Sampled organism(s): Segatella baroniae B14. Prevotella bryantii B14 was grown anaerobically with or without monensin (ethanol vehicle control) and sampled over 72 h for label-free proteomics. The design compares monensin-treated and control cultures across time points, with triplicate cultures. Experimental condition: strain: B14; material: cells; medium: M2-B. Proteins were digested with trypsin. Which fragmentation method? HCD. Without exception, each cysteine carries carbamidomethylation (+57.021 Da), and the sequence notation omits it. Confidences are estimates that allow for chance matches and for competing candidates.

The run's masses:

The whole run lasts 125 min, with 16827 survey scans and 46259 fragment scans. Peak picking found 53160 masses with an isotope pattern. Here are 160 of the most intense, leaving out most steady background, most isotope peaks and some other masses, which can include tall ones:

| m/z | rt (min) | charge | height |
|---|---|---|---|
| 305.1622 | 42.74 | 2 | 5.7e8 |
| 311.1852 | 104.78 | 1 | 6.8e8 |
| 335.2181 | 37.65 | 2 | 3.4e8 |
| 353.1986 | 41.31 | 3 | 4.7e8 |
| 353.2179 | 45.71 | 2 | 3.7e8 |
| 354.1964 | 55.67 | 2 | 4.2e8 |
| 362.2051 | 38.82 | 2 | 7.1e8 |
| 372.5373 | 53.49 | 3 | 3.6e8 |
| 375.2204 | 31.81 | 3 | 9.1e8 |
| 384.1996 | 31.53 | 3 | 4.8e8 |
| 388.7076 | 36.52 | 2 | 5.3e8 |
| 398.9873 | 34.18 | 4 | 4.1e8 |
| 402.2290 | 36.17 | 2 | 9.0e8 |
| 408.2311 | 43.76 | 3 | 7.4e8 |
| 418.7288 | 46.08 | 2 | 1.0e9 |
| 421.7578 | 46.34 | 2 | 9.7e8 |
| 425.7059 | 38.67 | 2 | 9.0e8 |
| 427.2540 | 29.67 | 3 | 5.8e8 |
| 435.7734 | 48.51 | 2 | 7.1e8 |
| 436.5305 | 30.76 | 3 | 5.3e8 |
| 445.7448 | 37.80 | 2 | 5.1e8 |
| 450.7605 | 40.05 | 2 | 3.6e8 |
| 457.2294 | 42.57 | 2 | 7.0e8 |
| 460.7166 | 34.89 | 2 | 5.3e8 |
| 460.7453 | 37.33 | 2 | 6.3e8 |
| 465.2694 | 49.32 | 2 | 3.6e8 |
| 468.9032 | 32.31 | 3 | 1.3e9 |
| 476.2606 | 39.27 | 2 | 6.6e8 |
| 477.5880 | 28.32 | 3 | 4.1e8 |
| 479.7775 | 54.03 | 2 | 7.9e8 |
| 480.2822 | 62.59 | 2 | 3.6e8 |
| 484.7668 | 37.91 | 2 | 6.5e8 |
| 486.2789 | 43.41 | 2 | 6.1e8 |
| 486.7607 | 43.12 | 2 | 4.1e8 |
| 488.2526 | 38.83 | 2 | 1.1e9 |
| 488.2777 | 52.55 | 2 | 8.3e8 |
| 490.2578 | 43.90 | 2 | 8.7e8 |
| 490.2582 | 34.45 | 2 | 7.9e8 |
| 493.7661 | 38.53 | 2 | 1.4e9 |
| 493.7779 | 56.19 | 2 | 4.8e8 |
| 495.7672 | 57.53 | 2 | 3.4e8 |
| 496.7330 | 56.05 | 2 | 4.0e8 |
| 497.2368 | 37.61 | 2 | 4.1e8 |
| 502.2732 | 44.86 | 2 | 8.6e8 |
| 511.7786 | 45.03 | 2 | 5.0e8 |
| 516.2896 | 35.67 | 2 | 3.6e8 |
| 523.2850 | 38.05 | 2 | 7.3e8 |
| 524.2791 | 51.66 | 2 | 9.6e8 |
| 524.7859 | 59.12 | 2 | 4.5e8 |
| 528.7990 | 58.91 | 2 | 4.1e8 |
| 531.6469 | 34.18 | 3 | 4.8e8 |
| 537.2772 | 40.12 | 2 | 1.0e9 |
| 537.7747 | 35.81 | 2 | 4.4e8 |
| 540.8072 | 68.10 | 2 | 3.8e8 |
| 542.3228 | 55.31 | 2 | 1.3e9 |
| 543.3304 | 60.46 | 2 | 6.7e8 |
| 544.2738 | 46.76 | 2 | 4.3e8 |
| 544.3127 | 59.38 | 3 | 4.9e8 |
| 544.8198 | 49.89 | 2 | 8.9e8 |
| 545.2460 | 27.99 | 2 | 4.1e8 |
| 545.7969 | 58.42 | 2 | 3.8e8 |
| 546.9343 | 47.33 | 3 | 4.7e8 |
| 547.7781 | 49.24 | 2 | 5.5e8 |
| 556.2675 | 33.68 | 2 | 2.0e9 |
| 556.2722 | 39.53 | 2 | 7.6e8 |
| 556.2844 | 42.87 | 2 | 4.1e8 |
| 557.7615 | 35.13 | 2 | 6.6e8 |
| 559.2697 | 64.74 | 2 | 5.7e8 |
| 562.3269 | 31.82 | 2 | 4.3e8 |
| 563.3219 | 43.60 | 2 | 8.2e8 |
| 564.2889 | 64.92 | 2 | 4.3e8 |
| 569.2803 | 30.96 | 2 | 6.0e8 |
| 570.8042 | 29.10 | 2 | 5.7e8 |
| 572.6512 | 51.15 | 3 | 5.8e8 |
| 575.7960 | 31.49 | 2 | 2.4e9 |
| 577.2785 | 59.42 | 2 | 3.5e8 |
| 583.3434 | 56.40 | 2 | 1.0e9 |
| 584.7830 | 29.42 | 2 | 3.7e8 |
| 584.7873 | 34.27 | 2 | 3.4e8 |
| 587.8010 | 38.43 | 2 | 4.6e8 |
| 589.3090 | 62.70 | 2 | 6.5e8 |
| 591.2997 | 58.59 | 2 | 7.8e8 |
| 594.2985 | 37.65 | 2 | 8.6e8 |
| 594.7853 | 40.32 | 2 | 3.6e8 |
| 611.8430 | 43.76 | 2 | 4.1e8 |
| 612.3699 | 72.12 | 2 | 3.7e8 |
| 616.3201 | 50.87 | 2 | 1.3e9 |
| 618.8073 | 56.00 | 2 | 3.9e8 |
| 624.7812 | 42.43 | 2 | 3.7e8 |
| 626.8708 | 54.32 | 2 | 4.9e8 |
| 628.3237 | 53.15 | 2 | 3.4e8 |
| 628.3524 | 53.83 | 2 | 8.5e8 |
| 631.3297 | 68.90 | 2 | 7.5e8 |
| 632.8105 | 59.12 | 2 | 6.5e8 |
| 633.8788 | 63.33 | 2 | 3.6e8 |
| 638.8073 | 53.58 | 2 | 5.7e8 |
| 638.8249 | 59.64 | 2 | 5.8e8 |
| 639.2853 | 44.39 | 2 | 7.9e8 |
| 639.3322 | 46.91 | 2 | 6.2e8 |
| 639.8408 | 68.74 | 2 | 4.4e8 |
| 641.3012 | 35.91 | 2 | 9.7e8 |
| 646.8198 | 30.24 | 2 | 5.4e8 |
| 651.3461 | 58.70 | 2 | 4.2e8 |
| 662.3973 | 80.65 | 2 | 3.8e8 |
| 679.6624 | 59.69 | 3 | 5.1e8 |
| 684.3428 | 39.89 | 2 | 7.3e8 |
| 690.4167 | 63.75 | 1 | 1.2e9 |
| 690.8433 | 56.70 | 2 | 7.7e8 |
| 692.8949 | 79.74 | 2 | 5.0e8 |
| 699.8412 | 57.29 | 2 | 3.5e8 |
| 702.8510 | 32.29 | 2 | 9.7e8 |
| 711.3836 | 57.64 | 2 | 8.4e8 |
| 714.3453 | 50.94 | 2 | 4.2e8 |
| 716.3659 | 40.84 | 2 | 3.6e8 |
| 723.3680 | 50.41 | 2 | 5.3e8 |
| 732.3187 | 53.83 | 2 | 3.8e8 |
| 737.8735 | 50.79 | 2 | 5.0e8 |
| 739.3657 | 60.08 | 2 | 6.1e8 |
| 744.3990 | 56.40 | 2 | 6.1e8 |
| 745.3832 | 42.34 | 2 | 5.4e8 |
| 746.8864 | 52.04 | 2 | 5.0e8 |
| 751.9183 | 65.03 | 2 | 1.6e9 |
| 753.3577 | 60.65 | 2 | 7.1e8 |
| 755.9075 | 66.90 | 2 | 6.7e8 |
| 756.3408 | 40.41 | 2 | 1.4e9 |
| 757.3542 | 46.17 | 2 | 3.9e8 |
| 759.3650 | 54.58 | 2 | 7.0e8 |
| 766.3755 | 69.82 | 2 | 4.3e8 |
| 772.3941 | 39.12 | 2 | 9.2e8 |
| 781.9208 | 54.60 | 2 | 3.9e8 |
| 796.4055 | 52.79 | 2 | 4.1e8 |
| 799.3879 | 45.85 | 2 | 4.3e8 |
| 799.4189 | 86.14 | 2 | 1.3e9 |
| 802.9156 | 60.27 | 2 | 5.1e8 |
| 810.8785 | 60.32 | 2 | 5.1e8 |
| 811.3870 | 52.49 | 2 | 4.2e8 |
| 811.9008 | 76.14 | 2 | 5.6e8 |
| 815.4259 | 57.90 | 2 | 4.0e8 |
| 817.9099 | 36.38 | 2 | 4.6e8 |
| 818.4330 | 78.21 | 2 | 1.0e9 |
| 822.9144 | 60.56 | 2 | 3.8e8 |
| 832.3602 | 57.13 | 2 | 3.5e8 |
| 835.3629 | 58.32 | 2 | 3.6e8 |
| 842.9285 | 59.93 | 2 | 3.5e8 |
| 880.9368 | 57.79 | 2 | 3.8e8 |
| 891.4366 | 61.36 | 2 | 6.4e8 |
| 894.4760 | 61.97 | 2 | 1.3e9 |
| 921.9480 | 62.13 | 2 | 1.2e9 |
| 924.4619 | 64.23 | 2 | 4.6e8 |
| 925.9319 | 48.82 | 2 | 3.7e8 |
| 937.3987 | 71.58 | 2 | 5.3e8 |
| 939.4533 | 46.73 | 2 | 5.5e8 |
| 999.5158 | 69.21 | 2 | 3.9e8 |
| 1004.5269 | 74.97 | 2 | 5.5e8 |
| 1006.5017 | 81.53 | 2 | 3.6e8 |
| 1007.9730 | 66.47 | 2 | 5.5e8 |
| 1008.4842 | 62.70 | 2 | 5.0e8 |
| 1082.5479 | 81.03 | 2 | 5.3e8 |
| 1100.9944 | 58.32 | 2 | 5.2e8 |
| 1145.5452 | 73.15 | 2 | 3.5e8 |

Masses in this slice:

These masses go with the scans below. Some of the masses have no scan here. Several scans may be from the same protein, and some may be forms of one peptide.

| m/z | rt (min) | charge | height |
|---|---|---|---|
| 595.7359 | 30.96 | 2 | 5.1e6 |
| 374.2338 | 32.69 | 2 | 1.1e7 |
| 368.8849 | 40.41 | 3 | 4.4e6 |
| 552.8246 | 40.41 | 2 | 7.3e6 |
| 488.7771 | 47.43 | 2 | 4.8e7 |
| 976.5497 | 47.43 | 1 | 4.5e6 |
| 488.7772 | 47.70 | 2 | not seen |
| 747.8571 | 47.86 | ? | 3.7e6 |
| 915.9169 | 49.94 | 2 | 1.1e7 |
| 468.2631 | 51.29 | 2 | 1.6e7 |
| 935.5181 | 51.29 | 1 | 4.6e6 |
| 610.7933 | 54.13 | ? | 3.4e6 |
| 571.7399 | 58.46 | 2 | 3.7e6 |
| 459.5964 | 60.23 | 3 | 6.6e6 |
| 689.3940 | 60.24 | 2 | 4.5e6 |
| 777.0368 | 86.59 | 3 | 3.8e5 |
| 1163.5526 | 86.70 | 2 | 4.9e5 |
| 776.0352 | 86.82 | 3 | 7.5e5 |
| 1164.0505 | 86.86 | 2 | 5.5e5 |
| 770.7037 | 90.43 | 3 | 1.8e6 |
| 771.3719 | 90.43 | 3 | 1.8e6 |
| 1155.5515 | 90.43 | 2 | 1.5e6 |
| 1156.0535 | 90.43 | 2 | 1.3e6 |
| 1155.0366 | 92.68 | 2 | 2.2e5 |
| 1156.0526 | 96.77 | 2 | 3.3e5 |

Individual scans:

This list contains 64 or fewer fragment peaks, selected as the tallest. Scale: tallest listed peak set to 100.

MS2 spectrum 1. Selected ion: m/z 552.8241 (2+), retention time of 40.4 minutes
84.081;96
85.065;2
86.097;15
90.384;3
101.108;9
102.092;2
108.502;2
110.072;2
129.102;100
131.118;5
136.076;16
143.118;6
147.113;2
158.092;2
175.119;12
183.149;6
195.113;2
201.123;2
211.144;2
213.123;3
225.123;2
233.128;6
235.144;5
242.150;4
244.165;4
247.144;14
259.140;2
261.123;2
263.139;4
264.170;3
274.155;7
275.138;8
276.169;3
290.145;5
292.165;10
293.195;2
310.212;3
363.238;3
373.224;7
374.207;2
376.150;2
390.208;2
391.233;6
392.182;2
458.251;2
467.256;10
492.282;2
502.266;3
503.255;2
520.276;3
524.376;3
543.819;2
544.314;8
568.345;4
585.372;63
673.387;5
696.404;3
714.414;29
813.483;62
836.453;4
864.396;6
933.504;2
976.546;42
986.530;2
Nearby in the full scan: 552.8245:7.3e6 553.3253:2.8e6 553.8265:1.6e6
Rank 1: KYVEPLVTR (almost certain, 99%)
Source protein: Large ribosomal subunit protein bL17 (rplQ, D8E033, Segatella baroniae)
Ion assignments: 175.119: y1, 276.169: y2, 585.372: y5, 714.414: y6, 813.483: y7, 976.546: y8, 292.165: b2, 391.233: b3, 520.276: b4, 158.092: y1-NH3, 259.140: y2-NH3, 568.345: y5-NH3, 696.404: y6-H2O, 274.155: b2-H2O, 275.138: b2-NH3, 373.224: b3-H2O, 374.207: b3-NH3, 502.266: b4-H2O, 101.108: a1, 264.170: a2, 363.238: a3, 492.282: a4, 543.819: precursor-H2O++, 544.314: precursor-NH3++, 183.149: int. PL-CO, 201.123: int. VT, 211.144: int. PL, 235.144: int. YV-CO, 263.139: int. YV, 310.212: int. PLV, 392.182: int. YVE, 84.081: K-NH3 immonium, 86.097: L/I immonium, 136.076: Y immonium

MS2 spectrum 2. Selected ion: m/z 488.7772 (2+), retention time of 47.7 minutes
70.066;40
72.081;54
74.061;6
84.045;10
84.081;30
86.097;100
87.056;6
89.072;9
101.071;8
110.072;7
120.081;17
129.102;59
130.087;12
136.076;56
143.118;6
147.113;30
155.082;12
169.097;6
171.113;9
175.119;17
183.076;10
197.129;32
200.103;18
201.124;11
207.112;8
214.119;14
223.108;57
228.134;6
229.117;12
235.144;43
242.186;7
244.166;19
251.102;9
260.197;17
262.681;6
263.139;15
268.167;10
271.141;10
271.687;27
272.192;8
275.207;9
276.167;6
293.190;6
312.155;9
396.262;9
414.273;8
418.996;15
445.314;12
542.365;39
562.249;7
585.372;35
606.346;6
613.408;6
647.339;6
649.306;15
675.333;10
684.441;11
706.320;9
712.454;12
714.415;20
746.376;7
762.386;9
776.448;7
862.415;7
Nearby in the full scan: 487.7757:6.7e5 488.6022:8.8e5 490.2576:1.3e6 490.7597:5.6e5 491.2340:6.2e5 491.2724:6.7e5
Compared with scan 1, this peptide measures about 128.09 Da lighter. Recurring here: scan 1's y1, y2, y5 and y6. Moved by the same mass: scan 1's b3 to 263.139 (b2 here).
Rank 1: YVEPLVTR (highly likely, 90%)
Source protein: Large ribosomal subunit protein bL17 (rplQ, D8E033, Segatella baroniae)
Ion assignments: 175.119: y1, 276.167: y2, 585.372: y5, 293.190: y5++, 714.415: y6, 263.139: b2, 235.144: a2, 70.066: P immonium, 72.081: V immonium, 74.061: T immonium, 84.045: E-H2O immonium, 86.097: L/I immonium, 136.076: Y immonium

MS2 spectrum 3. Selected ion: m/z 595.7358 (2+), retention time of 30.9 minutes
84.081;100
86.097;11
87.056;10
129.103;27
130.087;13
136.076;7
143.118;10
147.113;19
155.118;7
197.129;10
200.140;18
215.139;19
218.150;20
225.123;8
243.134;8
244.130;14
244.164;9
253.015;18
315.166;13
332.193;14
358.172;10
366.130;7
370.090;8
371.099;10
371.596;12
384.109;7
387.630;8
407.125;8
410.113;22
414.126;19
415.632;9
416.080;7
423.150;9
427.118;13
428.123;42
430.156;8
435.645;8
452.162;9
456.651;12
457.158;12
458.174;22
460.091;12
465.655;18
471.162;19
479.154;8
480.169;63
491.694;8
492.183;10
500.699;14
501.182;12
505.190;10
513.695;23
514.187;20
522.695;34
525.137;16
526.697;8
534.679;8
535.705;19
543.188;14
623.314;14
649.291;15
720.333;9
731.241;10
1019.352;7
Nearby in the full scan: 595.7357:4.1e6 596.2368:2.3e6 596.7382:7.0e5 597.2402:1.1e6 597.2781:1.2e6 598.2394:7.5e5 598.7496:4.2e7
Rank 1: no confident match

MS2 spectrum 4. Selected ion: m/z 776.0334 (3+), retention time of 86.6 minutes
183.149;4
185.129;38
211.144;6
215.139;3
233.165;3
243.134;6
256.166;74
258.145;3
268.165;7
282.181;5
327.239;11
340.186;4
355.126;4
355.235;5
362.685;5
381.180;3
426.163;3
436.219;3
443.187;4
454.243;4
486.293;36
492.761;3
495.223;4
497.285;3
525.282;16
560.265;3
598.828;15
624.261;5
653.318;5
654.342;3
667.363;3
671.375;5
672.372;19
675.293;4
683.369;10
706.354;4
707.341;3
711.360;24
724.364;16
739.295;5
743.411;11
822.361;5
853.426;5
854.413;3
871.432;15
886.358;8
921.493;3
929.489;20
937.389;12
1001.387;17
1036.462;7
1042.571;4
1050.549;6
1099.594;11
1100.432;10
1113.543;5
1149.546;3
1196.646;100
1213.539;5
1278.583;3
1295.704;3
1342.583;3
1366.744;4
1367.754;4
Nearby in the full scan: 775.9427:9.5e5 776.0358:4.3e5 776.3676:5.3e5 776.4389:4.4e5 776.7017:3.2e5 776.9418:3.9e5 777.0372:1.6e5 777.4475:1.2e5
Rank 1: QGDAAPIAFIELVDFDENM[+15.9949]SK (almost certain, 99%)
Source protein: Large ribosomal subunit protein bL17 (rplQ, D8E033, Segatella baroniae)
Ion assignments: 381.180: y3, 495.223: y4, 624.261: y5, 739.295: y6, 886.358: y7, 1001.387: y8, 1213.539: y10, 1342.583: y11, 443.187: b5, 653.318: b7, 724.364: b8, 871.432: b9, 1113.543: b11, 560.265: y5-CH4SO, 675.293: y6-CH4SO, 822.361: y7-CH4SO, 937.389: y8-CH4SO, 1036.462: y9-CH4SO, 1149.546: y10-CH4SO, 1278.583: y11-CH4SO, 355.126: b4-NH3, 426.163: b5-NH3, 706.354: b8-H2O, 707.341: b8-NH3, 853.426: b9-H2O, 854.413: b9-NH3

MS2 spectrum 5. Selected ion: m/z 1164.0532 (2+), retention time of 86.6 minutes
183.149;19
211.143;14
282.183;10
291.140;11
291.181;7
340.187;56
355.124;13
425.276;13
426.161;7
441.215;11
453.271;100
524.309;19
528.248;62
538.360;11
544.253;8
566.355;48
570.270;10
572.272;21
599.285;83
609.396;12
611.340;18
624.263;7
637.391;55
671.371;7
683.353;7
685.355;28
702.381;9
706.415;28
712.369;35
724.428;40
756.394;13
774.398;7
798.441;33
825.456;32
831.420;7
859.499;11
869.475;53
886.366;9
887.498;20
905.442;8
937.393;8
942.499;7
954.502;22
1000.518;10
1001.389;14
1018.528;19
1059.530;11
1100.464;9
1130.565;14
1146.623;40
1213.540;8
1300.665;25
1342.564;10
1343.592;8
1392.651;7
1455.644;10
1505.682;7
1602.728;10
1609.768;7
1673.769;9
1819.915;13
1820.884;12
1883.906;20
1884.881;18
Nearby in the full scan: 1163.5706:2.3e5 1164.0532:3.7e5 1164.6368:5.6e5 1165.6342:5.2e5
Rank 1: QGDAAPIAFIELVDFDENM[+15.9949]SK picked at isotope +1 (highly likely, 85%)
Source protein: Large ribosomal subunit protein bL17 (rplQ, D8E033, Segatella baroniae)
Ion assignments: 624.263: y5, 886.366: y7, 1001.389: y8, 1100.464: y9, 1213.540: y10, 1342.564: y11, 1455.644: y12, 1602.728: y13, 1673.769: y14, 1883.906: y16, 937.393: y8-CH4SO, 1609.768: y14-CH4SO, 1819.915: y16-CH4SO, 355.124: b4-NH3, 426.161: b5-NH3

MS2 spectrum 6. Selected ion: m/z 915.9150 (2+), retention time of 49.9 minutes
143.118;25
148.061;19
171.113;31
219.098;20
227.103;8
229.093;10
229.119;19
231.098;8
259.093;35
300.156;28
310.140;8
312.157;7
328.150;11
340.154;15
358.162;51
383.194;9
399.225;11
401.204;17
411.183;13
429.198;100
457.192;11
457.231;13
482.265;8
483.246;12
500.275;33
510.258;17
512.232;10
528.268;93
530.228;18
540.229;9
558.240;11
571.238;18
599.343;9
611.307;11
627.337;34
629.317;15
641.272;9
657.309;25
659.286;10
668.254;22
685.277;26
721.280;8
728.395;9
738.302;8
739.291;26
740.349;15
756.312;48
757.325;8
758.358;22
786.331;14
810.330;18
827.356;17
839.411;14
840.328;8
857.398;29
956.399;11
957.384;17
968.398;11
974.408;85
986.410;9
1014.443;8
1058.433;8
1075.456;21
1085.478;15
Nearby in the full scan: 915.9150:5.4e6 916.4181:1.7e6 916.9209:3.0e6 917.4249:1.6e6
Rank 1: AVEEVVETPETENNAAE (almost certain, 99%)
Source protein: Large ribosomal subunit protein bL17 (rplQ, D8E033, Segatella baroniae)
Ion assignments: 148.061: y1, 219.098: y2, 974.408: y9, 1075.456: y10, 171.113: b2, 300.156: b3, 429.198: b4, 528.268: b5, 627.337: b6, 956.399: y9-H2O, 957.384: y9-NH3, 1058.433: y10-NH3, 510.258: b5-H2O, 839.411: b8-H2O, 143.118: a2, 401.204: a4, 500.275: a5, 599.343: a6, 227.103: int. PE, 229.093: int. NN, 229.119: int. VE, 231.098: int. ET, 259.093: int. EE, 310.140: int. ETP-H2O, 328.150: int. ETP, 358.162: int. VEE, 457.192: int. ETPE, 457.231: int. VEEV, 571.238: int. PETEN, 685.277: int. PETENN

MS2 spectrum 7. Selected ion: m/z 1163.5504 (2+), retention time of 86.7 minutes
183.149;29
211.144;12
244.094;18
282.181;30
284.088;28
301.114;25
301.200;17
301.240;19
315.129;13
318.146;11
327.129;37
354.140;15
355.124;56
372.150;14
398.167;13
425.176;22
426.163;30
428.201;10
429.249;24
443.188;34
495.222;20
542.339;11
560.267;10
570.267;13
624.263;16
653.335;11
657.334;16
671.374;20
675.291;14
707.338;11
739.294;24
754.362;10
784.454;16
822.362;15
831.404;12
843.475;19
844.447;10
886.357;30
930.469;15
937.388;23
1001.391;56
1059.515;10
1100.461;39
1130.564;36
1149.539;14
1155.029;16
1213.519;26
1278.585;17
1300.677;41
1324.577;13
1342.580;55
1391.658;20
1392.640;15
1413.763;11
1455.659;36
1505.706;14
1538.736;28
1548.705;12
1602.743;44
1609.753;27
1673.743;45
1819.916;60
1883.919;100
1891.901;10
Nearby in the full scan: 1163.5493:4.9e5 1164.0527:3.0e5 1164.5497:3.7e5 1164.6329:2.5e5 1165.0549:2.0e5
The same neutral mass as scan 4, at another charge and at about the same time. Recurring here: scan 4's b5, y4, y5, y6, y7, y8, y10 and y11.
Rank 1: QGDAAPIAFIELVDFDENM[+15.9949]SK (almost certain, 99%)
Source protein: Large ribosomal subunit protein bL17 (rplQ, D8E033, Segatella baroniae)
Ion assignments: 495.222: y4, 624.263: y5, 739.294: y6, 886.357: y7, 1001.391: y8, 1100.461: y9, 1213.519: y10, 1342.580: y11, 1455.659: y12, 1602.743: y13, 1673.743: y14, 1883.919: y16, 301.114: b3, 372.150: b4, 443.188: b5, 653.335: b7, 560.267: y5-CH4SO, 675.291: y6-CH4SO, 822.362: y7-CH4SO, 937.388: y8-CH4SO, 1149.539: y10-CH4SO, 1278.585: y11-CH4SO, 1324.577: y11-H2O, 1538.736: y13-CH4SO, 1819.916: y16-CH4SO, 284.088: b3-NH3, 354.140: b4-H2O, 355.124: b4-NH3, 425.176: b5-H2O, 426.163: b5-NH3, 707.338: b8-NH3, 1155.029: precursor-NH3++, 183.149: int. PI-CO, 211.144: int. PI, 244.094: int. EN, 282.181: int. API, 315.129: int. GDAA, 429.249: int. PIAF, 671.374: int. PIAFIE

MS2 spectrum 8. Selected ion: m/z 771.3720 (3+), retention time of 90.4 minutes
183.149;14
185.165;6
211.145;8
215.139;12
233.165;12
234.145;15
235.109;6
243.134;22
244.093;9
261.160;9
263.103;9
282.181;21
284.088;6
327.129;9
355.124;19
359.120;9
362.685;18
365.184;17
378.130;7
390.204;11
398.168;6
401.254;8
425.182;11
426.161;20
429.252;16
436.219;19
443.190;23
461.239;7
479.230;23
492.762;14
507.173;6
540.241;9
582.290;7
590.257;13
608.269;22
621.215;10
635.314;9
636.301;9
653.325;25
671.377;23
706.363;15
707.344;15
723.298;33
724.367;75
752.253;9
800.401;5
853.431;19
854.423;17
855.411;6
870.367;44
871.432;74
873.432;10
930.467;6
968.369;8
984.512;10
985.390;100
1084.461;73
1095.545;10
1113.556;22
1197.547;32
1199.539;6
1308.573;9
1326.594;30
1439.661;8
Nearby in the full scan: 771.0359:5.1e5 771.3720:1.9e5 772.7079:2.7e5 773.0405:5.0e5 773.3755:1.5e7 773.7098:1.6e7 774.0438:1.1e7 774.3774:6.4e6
Rank 1: QGDAAPIAFIELVDFDENMSK picked at isotope +2 (almost certain, 99%)
Source protein: Large ribosomal subunit protein bL17 (rplQ, D8E033, Segatella baroniae)
Ion assignments: 234.145: y2, 365.184: y3, 479.230: y4, 608.269: y5, 723.298: y6, 870.367: y7, 985.390: y8, 1084.461: y9, 1197.547: y10, 1326.594: y11, 1439.661: y12, 443.190: b5, 540.241: b6, 653.325: b7, 724.367: b8, 871.432: b9, 984.512: b10, 1113.556: b11, 590.257: y5-H2O, 968.369: y8-NH3, 1308.573: y11-H2O, 284.088: b3-NH3, 355.124: b4-NH3, 425.182: b5-H2O, 426.161: b5-NH3, 635.314: b7-H2O, 636.301: b7-NH3, 707.344: b8-NH3, 1095.545: b11-H2O, 183.149: int. PI-CO, 211.145: int. PI, 215.139: int. IE-CO, 233.165: int. FI-CO, 235.109: int. DF-CO, 243.134: int. IE, 244.093: int. EN, 261.160: int. FI, 263.103: int. DF, 282.181: int. API, 359.120: int. DEN, 378.130: int. DFD, 390.204: int. FIE, 429.252: int. PIAF, 461.239: int. AFIE, 507.173: int. DFDE, 671.377: int. PIAFIE

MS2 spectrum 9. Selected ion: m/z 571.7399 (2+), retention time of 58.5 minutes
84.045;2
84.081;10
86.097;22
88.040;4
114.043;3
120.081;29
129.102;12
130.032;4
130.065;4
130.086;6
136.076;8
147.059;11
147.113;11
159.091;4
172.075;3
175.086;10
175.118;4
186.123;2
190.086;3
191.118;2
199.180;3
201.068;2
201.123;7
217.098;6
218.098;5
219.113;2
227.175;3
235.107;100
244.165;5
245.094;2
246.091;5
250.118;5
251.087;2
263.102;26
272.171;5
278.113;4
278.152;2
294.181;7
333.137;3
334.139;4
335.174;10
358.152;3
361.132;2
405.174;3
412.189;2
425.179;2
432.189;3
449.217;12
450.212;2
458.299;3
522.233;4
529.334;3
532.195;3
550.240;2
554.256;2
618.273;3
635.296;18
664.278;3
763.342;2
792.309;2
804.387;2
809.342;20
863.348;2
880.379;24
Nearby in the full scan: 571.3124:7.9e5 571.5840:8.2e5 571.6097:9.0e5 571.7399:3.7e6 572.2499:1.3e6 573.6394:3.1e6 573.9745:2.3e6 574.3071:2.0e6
Rank 1: unidentified

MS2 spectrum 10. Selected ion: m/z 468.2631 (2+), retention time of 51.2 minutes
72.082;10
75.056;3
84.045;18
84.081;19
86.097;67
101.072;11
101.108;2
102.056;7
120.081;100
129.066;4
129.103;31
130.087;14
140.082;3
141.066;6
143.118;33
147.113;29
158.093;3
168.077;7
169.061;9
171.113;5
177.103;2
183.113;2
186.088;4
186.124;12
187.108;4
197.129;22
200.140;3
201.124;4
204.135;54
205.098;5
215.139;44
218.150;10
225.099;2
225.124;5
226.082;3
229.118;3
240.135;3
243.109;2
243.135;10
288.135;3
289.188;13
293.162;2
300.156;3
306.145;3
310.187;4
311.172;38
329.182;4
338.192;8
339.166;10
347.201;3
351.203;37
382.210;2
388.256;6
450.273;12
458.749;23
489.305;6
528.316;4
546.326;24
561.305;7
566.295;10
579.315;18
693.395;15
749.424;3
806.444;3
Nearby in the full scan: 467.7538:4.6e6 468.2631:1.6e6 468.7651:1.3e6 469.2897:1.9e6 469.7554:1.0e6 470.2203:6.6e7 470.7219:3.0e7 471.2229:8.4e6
Rank 1: ELFGTVAAK (almost certain, 99%)
Source protein: Large ribosomal subunit protein bL17 (rplQ, D8E033, Segatella baroniae)
Ion assignments: 147.113: y1, 218.150: y2, 289.188: y3, 388.256: y4, 489.305: y5, 546.326: y6, 693.395: y7, 347.201: y7++, 243.135: b2, 129.103: y1-H2O, 130.087: y1-NH3, 200.140: y2-H2O, 201.124: y2-NH3, 528.316: y6-H2O, 338.192: y7-H2O++, 225.124: b2-H2O, 102.056: a1, 215.139: a2, 143.118: int. VA-CO, 171.113: int. VA, 177.103: int. FG-CO, 205.098: int. FG, 288.135: int. FGT-H2O, 306.145: int. FGT, 329.182: int. GTVA, 72.082: V immonium, 84.045: E-H2O immonium, 84.081: K-NH3 immonium, 86.097: L/I immonium, 101.108: K immonium, 120.081: F immonium
Further peaks fit a co-eluting peptide: QGGIEVFGK/2 at m/z 467.75, with 186.088: b2, 204.135: y2, 243.109: b3, 351.203: y3, 450.273: y4, 579.315: y5, 749.424: y7, 806.444: y8

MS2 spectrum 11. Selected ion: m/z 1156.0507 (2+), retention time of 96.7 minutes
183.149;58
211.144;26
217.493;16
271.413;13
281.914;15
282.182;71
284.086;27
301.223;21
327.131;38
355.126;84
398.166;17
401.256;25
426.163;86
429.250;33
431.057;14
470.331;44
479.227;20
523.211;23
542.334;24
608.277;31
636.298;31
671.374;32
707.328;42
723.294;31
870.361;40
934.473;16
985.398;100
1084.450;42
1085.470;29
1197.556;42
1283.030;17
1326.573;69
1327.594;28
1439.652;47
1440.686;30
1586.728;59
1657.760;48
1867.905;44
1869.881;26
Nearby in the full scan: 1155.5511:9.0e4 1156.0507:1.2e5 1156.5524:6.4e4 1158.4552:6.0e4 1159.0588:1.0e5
Rank 1: QGDAAPIAFIELVDFDENMSK picked at isotope +1 (more likely than not, 70%); else Q[+0.9840]GDAAPIAFIELVDFDENMSK (less likely, 30%)
The extra dalton could be deamidation or an isotope peak.
Source protein: Large ribosomal subunit protein bL17 (rplQ, D8E033, Segatella baroniae)
Ion assignments, taking the likeliest candidate: 479.227: y4, 608.277: y5, 723.294: y6, 870.361: y7, 985.398: y8, 1084.450: y9, 1197.556: y10, 1326.573: y11, 1439.652: y12, 1586.728: y13, 1657.760: y14, 1867.905: y16, 934.473: y16++, 284.086: b3-NH3, 355.126: b4-NH3, 426.163: b5-NH3, 523.211: b6-NH3, 636.298: b7-NH3, 707.328: b8-NH3, 183.149: int. PI-CO, 211.144: int. PI, 282.182: int. API, 429.250: int. PIAF, 542.334: int. PIAFI, 671.374: int. PIAFIE

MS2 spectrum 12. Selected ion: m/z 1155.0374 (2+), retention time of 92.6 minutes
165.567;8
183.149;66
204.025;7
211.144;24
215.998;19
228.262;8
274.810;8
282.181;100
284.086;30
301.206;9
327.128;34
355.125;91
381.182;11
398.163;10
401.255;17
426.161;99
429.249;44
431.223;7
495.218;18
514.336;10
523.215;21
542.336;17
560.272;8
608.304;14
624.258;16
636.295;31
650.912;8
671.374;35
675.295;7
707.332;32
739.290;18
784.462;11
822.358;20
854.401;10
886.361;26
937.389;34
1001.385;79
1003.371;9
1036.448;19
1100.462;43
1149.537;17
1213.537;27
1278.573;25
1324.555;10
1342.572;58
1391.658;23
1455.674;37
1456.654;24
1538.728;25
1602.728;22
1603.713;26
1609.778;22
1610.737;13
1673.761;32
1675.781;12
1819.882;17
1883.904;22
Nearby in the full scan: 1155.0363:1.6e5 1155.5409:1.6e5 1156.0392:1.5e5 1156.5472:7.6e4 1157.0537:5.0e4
Against scan 4, this peptide measures about 17.02 Da lighter. Shared peaks include scan 4's y3, y4, y5, y6, y7, y8, y10 and y11. Shifted by that mass: that scan's b5 to 426.161, b7 to 636.295, b8 to 707.332, b9 to 854.401.
Rank 1: [-17.0265]-QGDAAPIAFIELVDFDENM[+15.9949]SK (almost certain, 99%)
Source protein: Large ribosomal subunit protein bL17 (rplQ, D8E033, Segatella baroniae)
Ion assignments: 381.182: y3, 495.218: y4, 624.258: y5, 739.290: y6, 886.361: y7, 1001.385: y8, 1100.462: y9, 1213.537: y10, 1342.572: y11, 1455.674: y12, 1602.728: y13, 1673.761: y14, 1883.904: y16, 284.086: b3, 355.125: b4, 426.161: b5, 523.215: b6, 636.295: b7, 707.332: b8, 854.401: b9, 431.223: y4-CH4SO, 675.295: y6-CH4SO, 822.358: y7-CH4SO, 937.389: y8-CH4SO, 1036.448: y9-CH4SO, 1149.537: y10-CH4SO, 1278.573: y11-CH4SO, 1324.555: y11-H2O, 1391.658: y12-CH4SO, 1538.728: y13-CH4SO, 1609.778: y14-CH4SO, 327.128: a4, 398.163: a5, 608.304: a7, 183.149: int. PI-CO, 211.144: int. PI, 282.181: int. API, 429.249: int. PIAF, 542.336: int. PIAFI, 671.374: int. PIAFIE

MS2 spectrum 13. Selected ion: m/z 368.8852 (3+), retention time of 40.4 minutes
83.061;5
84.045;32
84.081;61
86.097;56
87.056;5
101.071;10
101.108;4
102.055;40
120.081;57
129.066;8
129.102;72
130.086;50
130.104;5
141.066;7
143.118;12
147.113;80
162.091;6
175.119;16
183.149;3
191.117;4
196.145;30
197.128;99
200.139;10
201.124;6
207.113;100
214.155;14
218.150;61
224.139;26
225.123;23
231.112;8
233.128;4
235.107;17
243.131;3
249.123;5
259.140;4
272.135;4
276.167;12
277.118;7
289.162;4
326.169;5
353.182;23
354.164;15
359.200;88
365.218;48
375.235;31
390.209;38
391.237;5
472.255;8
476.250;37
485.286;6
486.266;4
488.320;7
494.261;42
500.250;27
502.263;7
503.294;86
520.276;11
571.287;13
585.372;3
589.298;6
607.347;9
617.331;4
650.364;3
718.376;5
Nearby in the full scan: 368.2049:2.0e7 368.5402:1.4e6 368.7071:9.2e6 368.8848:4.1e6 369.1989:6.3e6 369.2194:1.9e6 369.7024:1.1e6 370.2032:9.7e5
Same neutral mass as scan 1, in a different charge state and at about the same time. Shared peaks include that scan's b3, b4, y1, y2 and y5.
Rank 1: KYVEPLVTR (highly likely, 90%)
Source protein: Large ribosomal subunit protein bL17 (rplQ, D8E033, Segatella baroniae)
Ion assignments: 175.119: y1, 276.167: y2, 375.235: y3, 488.320: y4, 585.372: y5, 391.237: b3, 520.276: b4, 617.331: b5, 259.140: y2-NH3, 502.263: b4-H2O, 101.108: a1, 84.045: E-H2O immonium, 84.081: K-NH3 immonium, 86.097: L/I immonium, 102.055: E immonium

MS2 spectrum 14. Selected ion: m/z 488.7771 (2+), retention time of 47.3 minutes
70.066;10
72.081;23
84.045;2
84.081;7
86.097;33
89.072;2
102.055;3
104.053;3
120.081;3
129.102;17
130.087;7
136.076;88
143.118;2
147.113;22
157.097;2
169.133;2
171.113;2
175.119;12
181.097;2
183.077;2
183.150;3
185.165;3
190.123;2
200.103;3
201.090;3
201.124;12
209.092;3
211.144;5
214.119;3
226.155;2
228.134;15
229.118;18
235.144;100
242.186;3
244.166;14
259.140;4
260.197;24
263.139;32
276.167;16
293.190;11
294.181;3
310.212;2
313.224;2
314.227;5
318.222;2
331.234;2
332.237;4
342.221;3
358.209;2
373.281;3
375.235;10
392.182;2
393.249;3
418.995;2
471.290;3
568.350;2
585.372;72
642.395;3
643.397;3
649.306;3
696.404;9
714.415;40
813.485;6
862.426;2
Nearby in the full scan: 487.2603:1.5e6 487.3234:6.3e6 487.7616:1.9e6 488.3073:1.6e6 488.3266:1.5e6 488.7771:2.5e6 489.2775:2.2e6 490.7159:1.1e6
The same precursor as scan 2 and at about the same time. Shared peaks include scan 2's b2, y1, y2, y5, y5++ and y6.
Rank 1: YVEPLVTR (almost certain, 99%)
Source protein: Large ribosomal subunit protein bL17 (rplQ, D8E033, Segatella baroniae)
Ion assignments: 175.119: y1, 276.167: y2, 375.235: y3, 585.372: y5, 293.190: y5++, 714.415: y6, 813.485: y7, 263.139: b2, 392.182: b3, 259.140: y2-NH3, 358.209: y3-NH3, 471.290: y4-NH3, 568.350: y5-NH3, 696.404: y6-H2O, 235.144: a2, 183.150: int. PL-CO, 201.124: int. VT, 211.144: int. PL, 229.118: int. VE, 310.212: int. PLV, 70.066: P immonium, 72.081: V immonium, 84.045: E-H2O immonium, 86.097: L/I immonium, 102.055: E immonium, 136.076: Y immonium

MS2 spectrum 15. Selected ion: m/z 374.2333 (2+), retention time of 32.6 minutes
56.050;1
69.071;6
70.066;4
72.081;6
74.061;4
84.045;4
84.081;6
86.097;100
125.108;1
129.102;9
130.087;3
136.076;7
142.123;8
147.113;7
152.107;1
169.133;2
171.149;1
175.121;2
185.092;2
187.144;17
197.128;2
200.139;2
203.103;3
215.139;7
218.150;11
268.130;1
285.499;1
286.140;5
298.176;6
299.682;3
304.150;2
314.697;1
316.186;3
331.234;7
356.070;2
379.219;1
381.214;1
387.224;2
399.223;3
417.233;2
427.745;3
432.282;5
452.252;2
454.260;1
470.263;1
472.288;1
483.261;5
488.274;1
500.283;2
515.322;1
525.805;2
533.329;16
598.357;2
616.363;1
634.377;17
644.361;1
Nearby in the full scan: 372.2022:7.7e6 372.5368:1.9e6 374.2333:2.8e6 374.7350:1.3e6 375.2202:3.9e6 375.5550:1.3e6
Rank 1: ITTTLAK (almost certain, 99%)
Source protein: Large ribosomal subunit protein bL17 (rplQ, D8E033, Segatella baroniae)
Ion assignments: 147.113: y1, 218.150: y2, 331.234: y3, 432.282: y4, 533.329: y5, 634.377: y6, 215.139: b2, 316.186: b3, 417.233: b4, 129.102: y1-H2O, 130.087: y1-NH3, 200.139: y2-H2O, 515.322: y5-H2O, 616.363: y6-H2O, 197.128: b2-H2O, 298.176: b3-H2O, 399.223: b4-H2O, 187.144: a2, 185.092: int. TT-H2O, 203.103: int. TT, 286.140: int. TTT-H2O, 304.150: int. TTT, 387.224: int. TTLA, 74.061: T immonium, 84.081: K-NH3 immonium, 86.097: L/I immonium

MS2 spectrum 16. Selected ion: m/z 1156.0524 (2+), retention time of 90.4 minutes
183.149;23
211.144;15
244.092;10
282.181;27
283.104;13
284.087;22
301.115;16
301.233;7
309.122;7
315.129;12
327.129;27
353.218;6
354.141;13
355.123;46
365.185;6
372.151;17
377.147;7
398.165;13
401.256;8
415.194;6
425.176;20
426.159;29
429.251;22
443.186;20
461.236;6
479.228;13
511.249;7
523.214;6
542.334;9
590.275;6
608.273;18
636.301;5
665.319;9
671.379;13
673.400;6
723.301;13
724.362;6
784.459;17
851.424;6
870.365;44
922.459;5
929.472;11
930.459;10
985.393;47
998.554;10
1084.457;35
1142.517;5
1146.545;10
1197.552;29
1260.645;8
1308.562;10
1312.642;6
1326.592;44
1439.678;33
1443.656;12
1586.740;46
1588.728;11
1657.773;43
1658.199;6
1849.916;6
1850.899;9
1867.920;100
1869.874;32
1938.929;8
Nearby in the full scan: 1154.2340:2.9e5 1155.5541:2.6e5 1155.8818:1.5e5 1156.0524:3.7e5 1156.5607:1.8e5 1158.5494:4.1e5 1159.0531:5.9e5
Rank 1: QGDAAPIAFIELVDFDENMSK picked at isotope +1 (almost certain, 99%)
Source protein: Large ribosomal subunit protein bL17 (rplQ, D8E033, Segatella baroniae)
Ion assignments: 365.185: y3, 479.228: y4, 608.273: y5, 723.301: y6, 870.365: y7, 985.393: y8, 1084.457: y9, 1197.552: y10, 1326.592: y11, 1439.678: y12, 1586.740: y13, 1657.773: y14, 1867.920: y16, 1938.929: y17, 301.115: b3, 372.151: b4, 443.186: b5, 724.362: b8, 590.275: y10-H2O++, 1308.562: y11-H2O, 1849.916: y16-H2O, 1850.899: y16-NH3, 283.104: b3-H2O, 284.087: b3-NH3, 354.141: b4-H2O, 355.123: b4-NH3, 425.176: b5-H2O, 426.159: b5-NH3, 523.214: b6-NH3, 636.301: b7-NH3, 415.194: a5, 1146.545: precursor-H2O++, 183.149: int. PI-CO, 211.144: int. PI, 244.092: int. EN, 282.181: int. API, 315.129: int. GDAA, 353.218: int. AAPI, 429.251: int. PIAF, 461.236: int. AFIE, 542.334: int. PIAFI, 671.379: int. PIAFIE

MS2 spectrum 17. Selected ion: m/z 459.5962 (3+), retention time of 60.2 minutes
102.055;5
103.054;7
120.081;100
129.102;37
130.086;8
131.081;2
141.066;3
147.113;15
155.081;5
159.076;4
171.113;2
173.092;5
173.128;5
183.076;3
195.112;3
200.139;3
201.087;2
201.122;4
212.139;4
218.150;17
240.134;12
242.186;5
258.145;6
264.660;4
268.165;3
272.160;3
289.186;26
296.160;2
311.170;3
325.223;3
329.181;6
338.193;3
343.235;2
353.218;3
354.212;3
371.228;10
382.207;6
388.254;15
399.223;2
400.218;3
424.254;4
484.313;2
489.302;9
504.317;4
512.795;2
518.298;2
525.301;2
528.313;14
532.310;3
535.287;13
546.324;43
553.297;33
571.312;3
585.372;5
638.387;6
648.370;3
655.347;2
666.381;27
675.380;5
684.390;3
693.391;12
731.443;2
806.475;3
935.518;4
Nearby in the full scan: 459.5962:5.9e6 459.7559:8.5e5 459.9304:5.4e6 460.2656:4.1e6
Compared with scan 10, this peptide measures about 441.26 Da heavier. The peaks in common include scan 10's y1, y2, y3, y4, y5, y6 and y7. Moved by the same mass: scan 10's b2 to 684.390 (b6 here).
Rank 1: EAIKELFGTVAAK (almost certain, 99%)
Source protein: Large ribosomal subunit protein bL17 (rplQ, D8E033, Segatella baroniae)
Ion assignments: 147.113: y1, 218.150: y2, 289.186: y3, 388.254: y4, 489.302: y5, 546.324: y6, 693.391: y7, 806.475: y8, 935.518: y9, 532.310: y10++, 201.087: b2, 571.312: b5, 684.390: b6, 129.102: y1-H2O, 130.086: y1-NH3, 200.139: y2-H2O, 201.122: y2-NH3, 272.160: y3-NH3, 371.228: y4-NH3, 528.313: y6-H2O, 264.660: y6-H2O++, 675.380: y7-H2O, 338.193: y7-H2O++, 183.076: b2-H2O, 296.160: b3-H2O, 424.254: b4-H2O, 553.297: b5-H2O, 666.381: b6-H2O, 102.055: a1, 173.092: a2, 131.081: int. GT-CO, 141.066: int. GT-H2O, 159.076: int. GT, 171.113: int. VA, 240.134: int. KE-H2O, 242.186: int. IK, 258.145: int. KE, 329.181: int. GTVA, 484.313: int. IKEL, 518.298: int. KELF, 120.081: F immonium

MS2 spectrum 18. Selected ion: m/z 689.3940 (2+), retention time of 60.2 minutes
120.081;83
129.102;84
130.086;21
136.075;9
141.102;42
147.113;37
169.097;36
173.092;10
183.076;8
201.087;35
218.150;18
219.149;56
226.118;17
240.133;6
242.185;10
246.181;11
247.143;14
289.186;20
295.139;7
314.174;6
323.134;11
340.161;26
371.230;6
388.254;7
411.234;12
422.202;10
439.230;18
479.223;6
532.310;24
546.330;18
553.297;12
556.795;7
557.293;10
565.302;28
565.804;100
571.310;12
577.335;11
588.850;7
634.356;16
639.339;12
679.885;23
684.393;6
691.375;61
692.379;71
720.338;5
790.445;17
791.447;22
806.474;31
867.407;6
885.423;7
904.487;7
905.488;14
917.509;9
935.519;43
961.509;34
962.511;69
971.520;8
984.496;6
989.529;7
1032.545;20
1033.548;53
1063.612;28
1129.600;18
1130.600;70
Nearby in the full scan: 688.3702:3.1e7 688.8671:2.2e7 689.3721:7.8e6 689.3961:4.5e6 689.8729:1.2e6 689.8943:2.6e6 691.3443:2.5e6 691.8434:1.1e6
Rank 1: EAIKELFGTVAAK picked at isotope +1 (almost certain, 99%)
Source protein: Large ribosomal subunit protein bL17 (rplQ, D8E033, Segatella baroniae)
Ion assignments: 147.113: y1, 218.150: y2, 289.186: y3, 388.254: y4, 546.330: y6, 806.474: y8, 935.519: y9, 1063.612: y10, 532.310: y10++, 588.850: y11++, 201.087: b2, 314.174: b3, 571.310: b5, 684.393: b6, 989.529: b9, 129.102: y1-H2O, 130.086: y1-NH3, 371.230: y4-NH3, 917.509: y9-H2O, 183.076: b2-H2O, 553.297: b5-H2O, 971.520: b9-H2O, 173.092: a2, 679.885: precursor-H2O++, 120.081: F immonium

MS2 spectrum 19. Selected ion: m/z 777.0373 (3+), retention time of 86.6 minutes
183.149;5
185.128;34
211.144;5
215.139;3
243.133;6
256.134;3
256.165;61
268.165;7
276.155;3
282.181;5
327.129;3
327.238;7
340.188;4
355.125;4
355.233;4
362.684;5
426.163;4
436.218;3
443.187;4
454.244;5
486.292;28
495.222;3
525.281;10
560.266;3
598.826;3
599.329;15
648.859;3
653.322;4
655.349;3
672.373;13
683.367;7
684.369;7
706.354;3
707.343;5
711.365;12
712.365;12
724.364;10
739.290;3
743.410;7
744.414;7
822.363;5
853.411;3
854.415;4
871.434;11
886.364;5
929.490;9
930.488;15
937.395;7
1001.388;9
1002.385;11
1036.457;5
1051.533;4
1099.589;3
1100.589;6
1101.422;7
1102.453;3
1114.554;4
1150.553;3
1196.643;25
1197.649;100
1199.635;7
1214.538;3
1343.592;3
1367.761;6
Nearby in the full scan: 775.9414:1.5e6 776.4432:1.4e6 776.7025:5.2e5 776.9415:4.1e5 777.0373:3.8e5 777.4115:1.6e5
Rank 1: QGDAAPIAFIELVDFDENM[+15.9949]SK picked at isotope +3 (highly likely, 90%)
Source protein: Large ribosomal subunit protein bL17 (rplQ, D8E033, Segatella baroniae)
Ion assignments: 495.222: y4, 739.290: y6, 886.364: y7, 1001.388: y8, 443.187: b5, 653.322: b7, 724.364: b8, 871.434: b9, 560.266: y5-CH4SO, 822.363: y7-CH4SO, 937.395: y8-CH4SO, 1036.457: y9-CH4SO, 355.125: b4-NH3, 426.163: b5-NH3, 706.354: b8-H2O, 707.343: b8-NH3, 853.411: b9-H2O, 854.415: b9-NH3, 1002.385: y8 13C

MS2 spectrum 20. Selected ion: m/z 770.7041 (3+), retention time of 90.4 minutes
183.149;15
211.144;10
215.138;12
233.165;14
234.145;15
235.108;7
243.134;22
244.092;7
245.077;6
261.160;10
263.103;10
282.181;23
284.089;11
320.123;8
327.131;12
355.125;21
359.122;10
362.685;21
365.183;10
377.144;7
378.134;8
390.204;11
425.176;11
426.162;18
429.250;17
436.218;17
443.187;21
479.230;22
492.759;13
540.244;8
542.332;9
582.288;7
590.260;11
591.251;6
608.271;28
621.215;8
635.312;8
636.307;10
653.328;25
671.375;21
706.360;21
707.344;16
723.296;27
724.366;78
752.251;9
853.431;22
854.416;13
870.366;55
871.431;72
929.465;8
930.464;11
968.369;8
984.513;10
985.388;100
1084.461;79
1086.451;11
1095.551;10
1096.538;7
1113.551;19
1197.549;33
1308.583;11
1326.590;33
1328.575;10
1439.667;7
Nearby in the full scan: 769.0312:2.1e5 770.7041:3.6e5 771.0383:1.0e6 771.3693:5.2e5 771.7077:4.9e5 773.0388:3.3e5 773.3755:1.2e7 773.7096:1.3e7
Relative to scan 4, the neutral mass is about 15.99 Da lighter. Shared peaks include that scan's b5, b7, b8, b9 and b11. Moved by the same mass: that scan's y3 to 365.183, y4 to 479.230, y5 to 608.271, y6 to 723.296, y7 to 870.366.
Rank 1: QGDAAPIAFIELVDFDENMSK (almost certain, 99%)
Source protein: Large ribosomal subunit protein bL17 (rplQ, D8E033, Segatella baroniae)
Ion assignments: 234.145: y2, 365.183: y3, 479.230: y4, 608.271: y5, 723.296: y6, 870.366: y7, 985.388: y8, 1084.461: y9, 1197.549: y10, 1326.590: y11, 1439.667: y12, 443.187: b5, 540.244: b6, 653.328: b7, 724.366: b8, 871.431: b9, 984.513: b10, 1113.551: b11, 590.260: y5-H2O, 591.251: y5-NH3, 968.369: y8-NH3, 1308.583: y11-H2O, 284.089: b3-NH3, 355.125: b4-NH3, 425.176: b5-H2O, 426.162: b5-NH3, 635.312: b7-H2O, 636.307: b7-NH3, 706.360: b8-H2O, 707.344: b8-NH3, 853.431: b9-H2O, 854.416: b9-NH3, 1095.551: b11-H2O, 1096.538: b11-NH3, 183.149: int. PI-CO, 211.144: int. PI, 215.138: int. IE-CO, 233.165: int. FI-CO, 235.108: int. DF-CO, 243.134: int. IE, 244.092: int. EN, 245.077: int. DE, 261.160: int. FI, 263.103: int. DF, 282.181: int. API, 359.122: int. DEN, 390.204: int. FIE, 429.250: int. PIAF, 542.332: int. PIAFI, 671.375: int. PIAFIE

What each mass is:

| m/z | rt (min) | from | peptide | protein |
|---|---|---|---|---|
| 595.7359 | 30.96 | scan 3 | unlabelled | - |
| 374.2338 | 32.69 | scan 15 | ITTTLAK | rplQ |
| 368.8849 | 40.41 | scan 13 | KYVEPLVTR | rplQ |
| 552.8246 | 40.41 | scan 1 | KYVEPLVTR | rplQ |
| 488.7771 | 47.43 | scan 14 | YVEPLVTR | rplQ |
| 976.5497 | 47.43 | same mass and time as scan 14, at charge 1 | YVEPLVTR | rplQ |
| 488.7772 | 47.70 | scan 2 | YVEPLVTR | rplQ |
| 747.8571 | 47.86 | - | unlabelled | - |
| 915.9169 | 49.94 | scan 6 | AVEEVVETPETENNAAE | rplQ |
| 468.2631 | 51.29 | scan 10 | ELFGTVAAK | rplQ |
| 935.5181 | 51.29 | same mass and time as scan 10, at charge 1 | ELFGTVAAK | rplQ |
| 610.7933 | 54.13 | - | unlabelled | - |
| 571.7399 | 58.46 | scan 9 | unlabelled | - |
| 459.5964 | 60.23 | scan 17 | EAIKELFGTVAAK | rplQ |
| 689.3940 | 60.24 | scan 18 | EAIKELFGTVAAK picked at isotope +1 | rplQ |
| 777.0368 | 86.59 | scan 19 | QGDAAPIAFIELVDFDENM[+15.9949]SK picked at isotope +3 | rplQ |
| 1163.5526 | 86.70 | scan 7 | QGDAAPIAFIELVDFDENM[+15.9949]SK | rplQ |
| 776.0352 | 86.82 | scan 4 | QGDAAPIAFIELVDFDENM[+15.9949]SK | rplQ |
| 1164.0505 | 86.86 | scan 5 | QGDAAPIAFIELVDFDENM[+15.9949]SK picked at isotope +1 | rplQ |
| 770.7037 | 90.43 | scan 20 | QGDAAPIAFIELVDFDENMSK | rplQ |
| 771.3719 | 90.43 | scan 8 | QGDAAPIAFIELVDFDENMSK picked at isotope +2 | rplQ |
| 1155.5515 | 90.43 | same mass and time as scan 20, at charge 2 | QGDAAPIAFIELVDFDENMSK | rplQ |
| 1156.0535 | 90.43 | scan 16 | QGDAAPIAFIELVDFDENMSK picked at isotope +1 | rplQ |
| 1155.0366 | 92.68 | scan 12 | [-17.0265]-QGDAAPIAFIELVDFDENM[+15.9949]SK | rplQ |
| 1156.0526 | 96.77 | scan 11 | QGDAAPIAFIELVDFDENMSK picked at isotope +1 (uncertain) | rplQ |

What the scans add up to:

- Scans 1, 2, 4, 5, 6, 7, 8, 10, 11, 12, 13, 14, 15, 16, 17, 18, 19 and 20: 7 peptides of Large ribosomal subunit protein bL17 (rplQ, D8E033, Segatella baroniae). These scans cover residues 34-40, 46-54, 74-86, 104-124 and 142-158 of its 158 residues.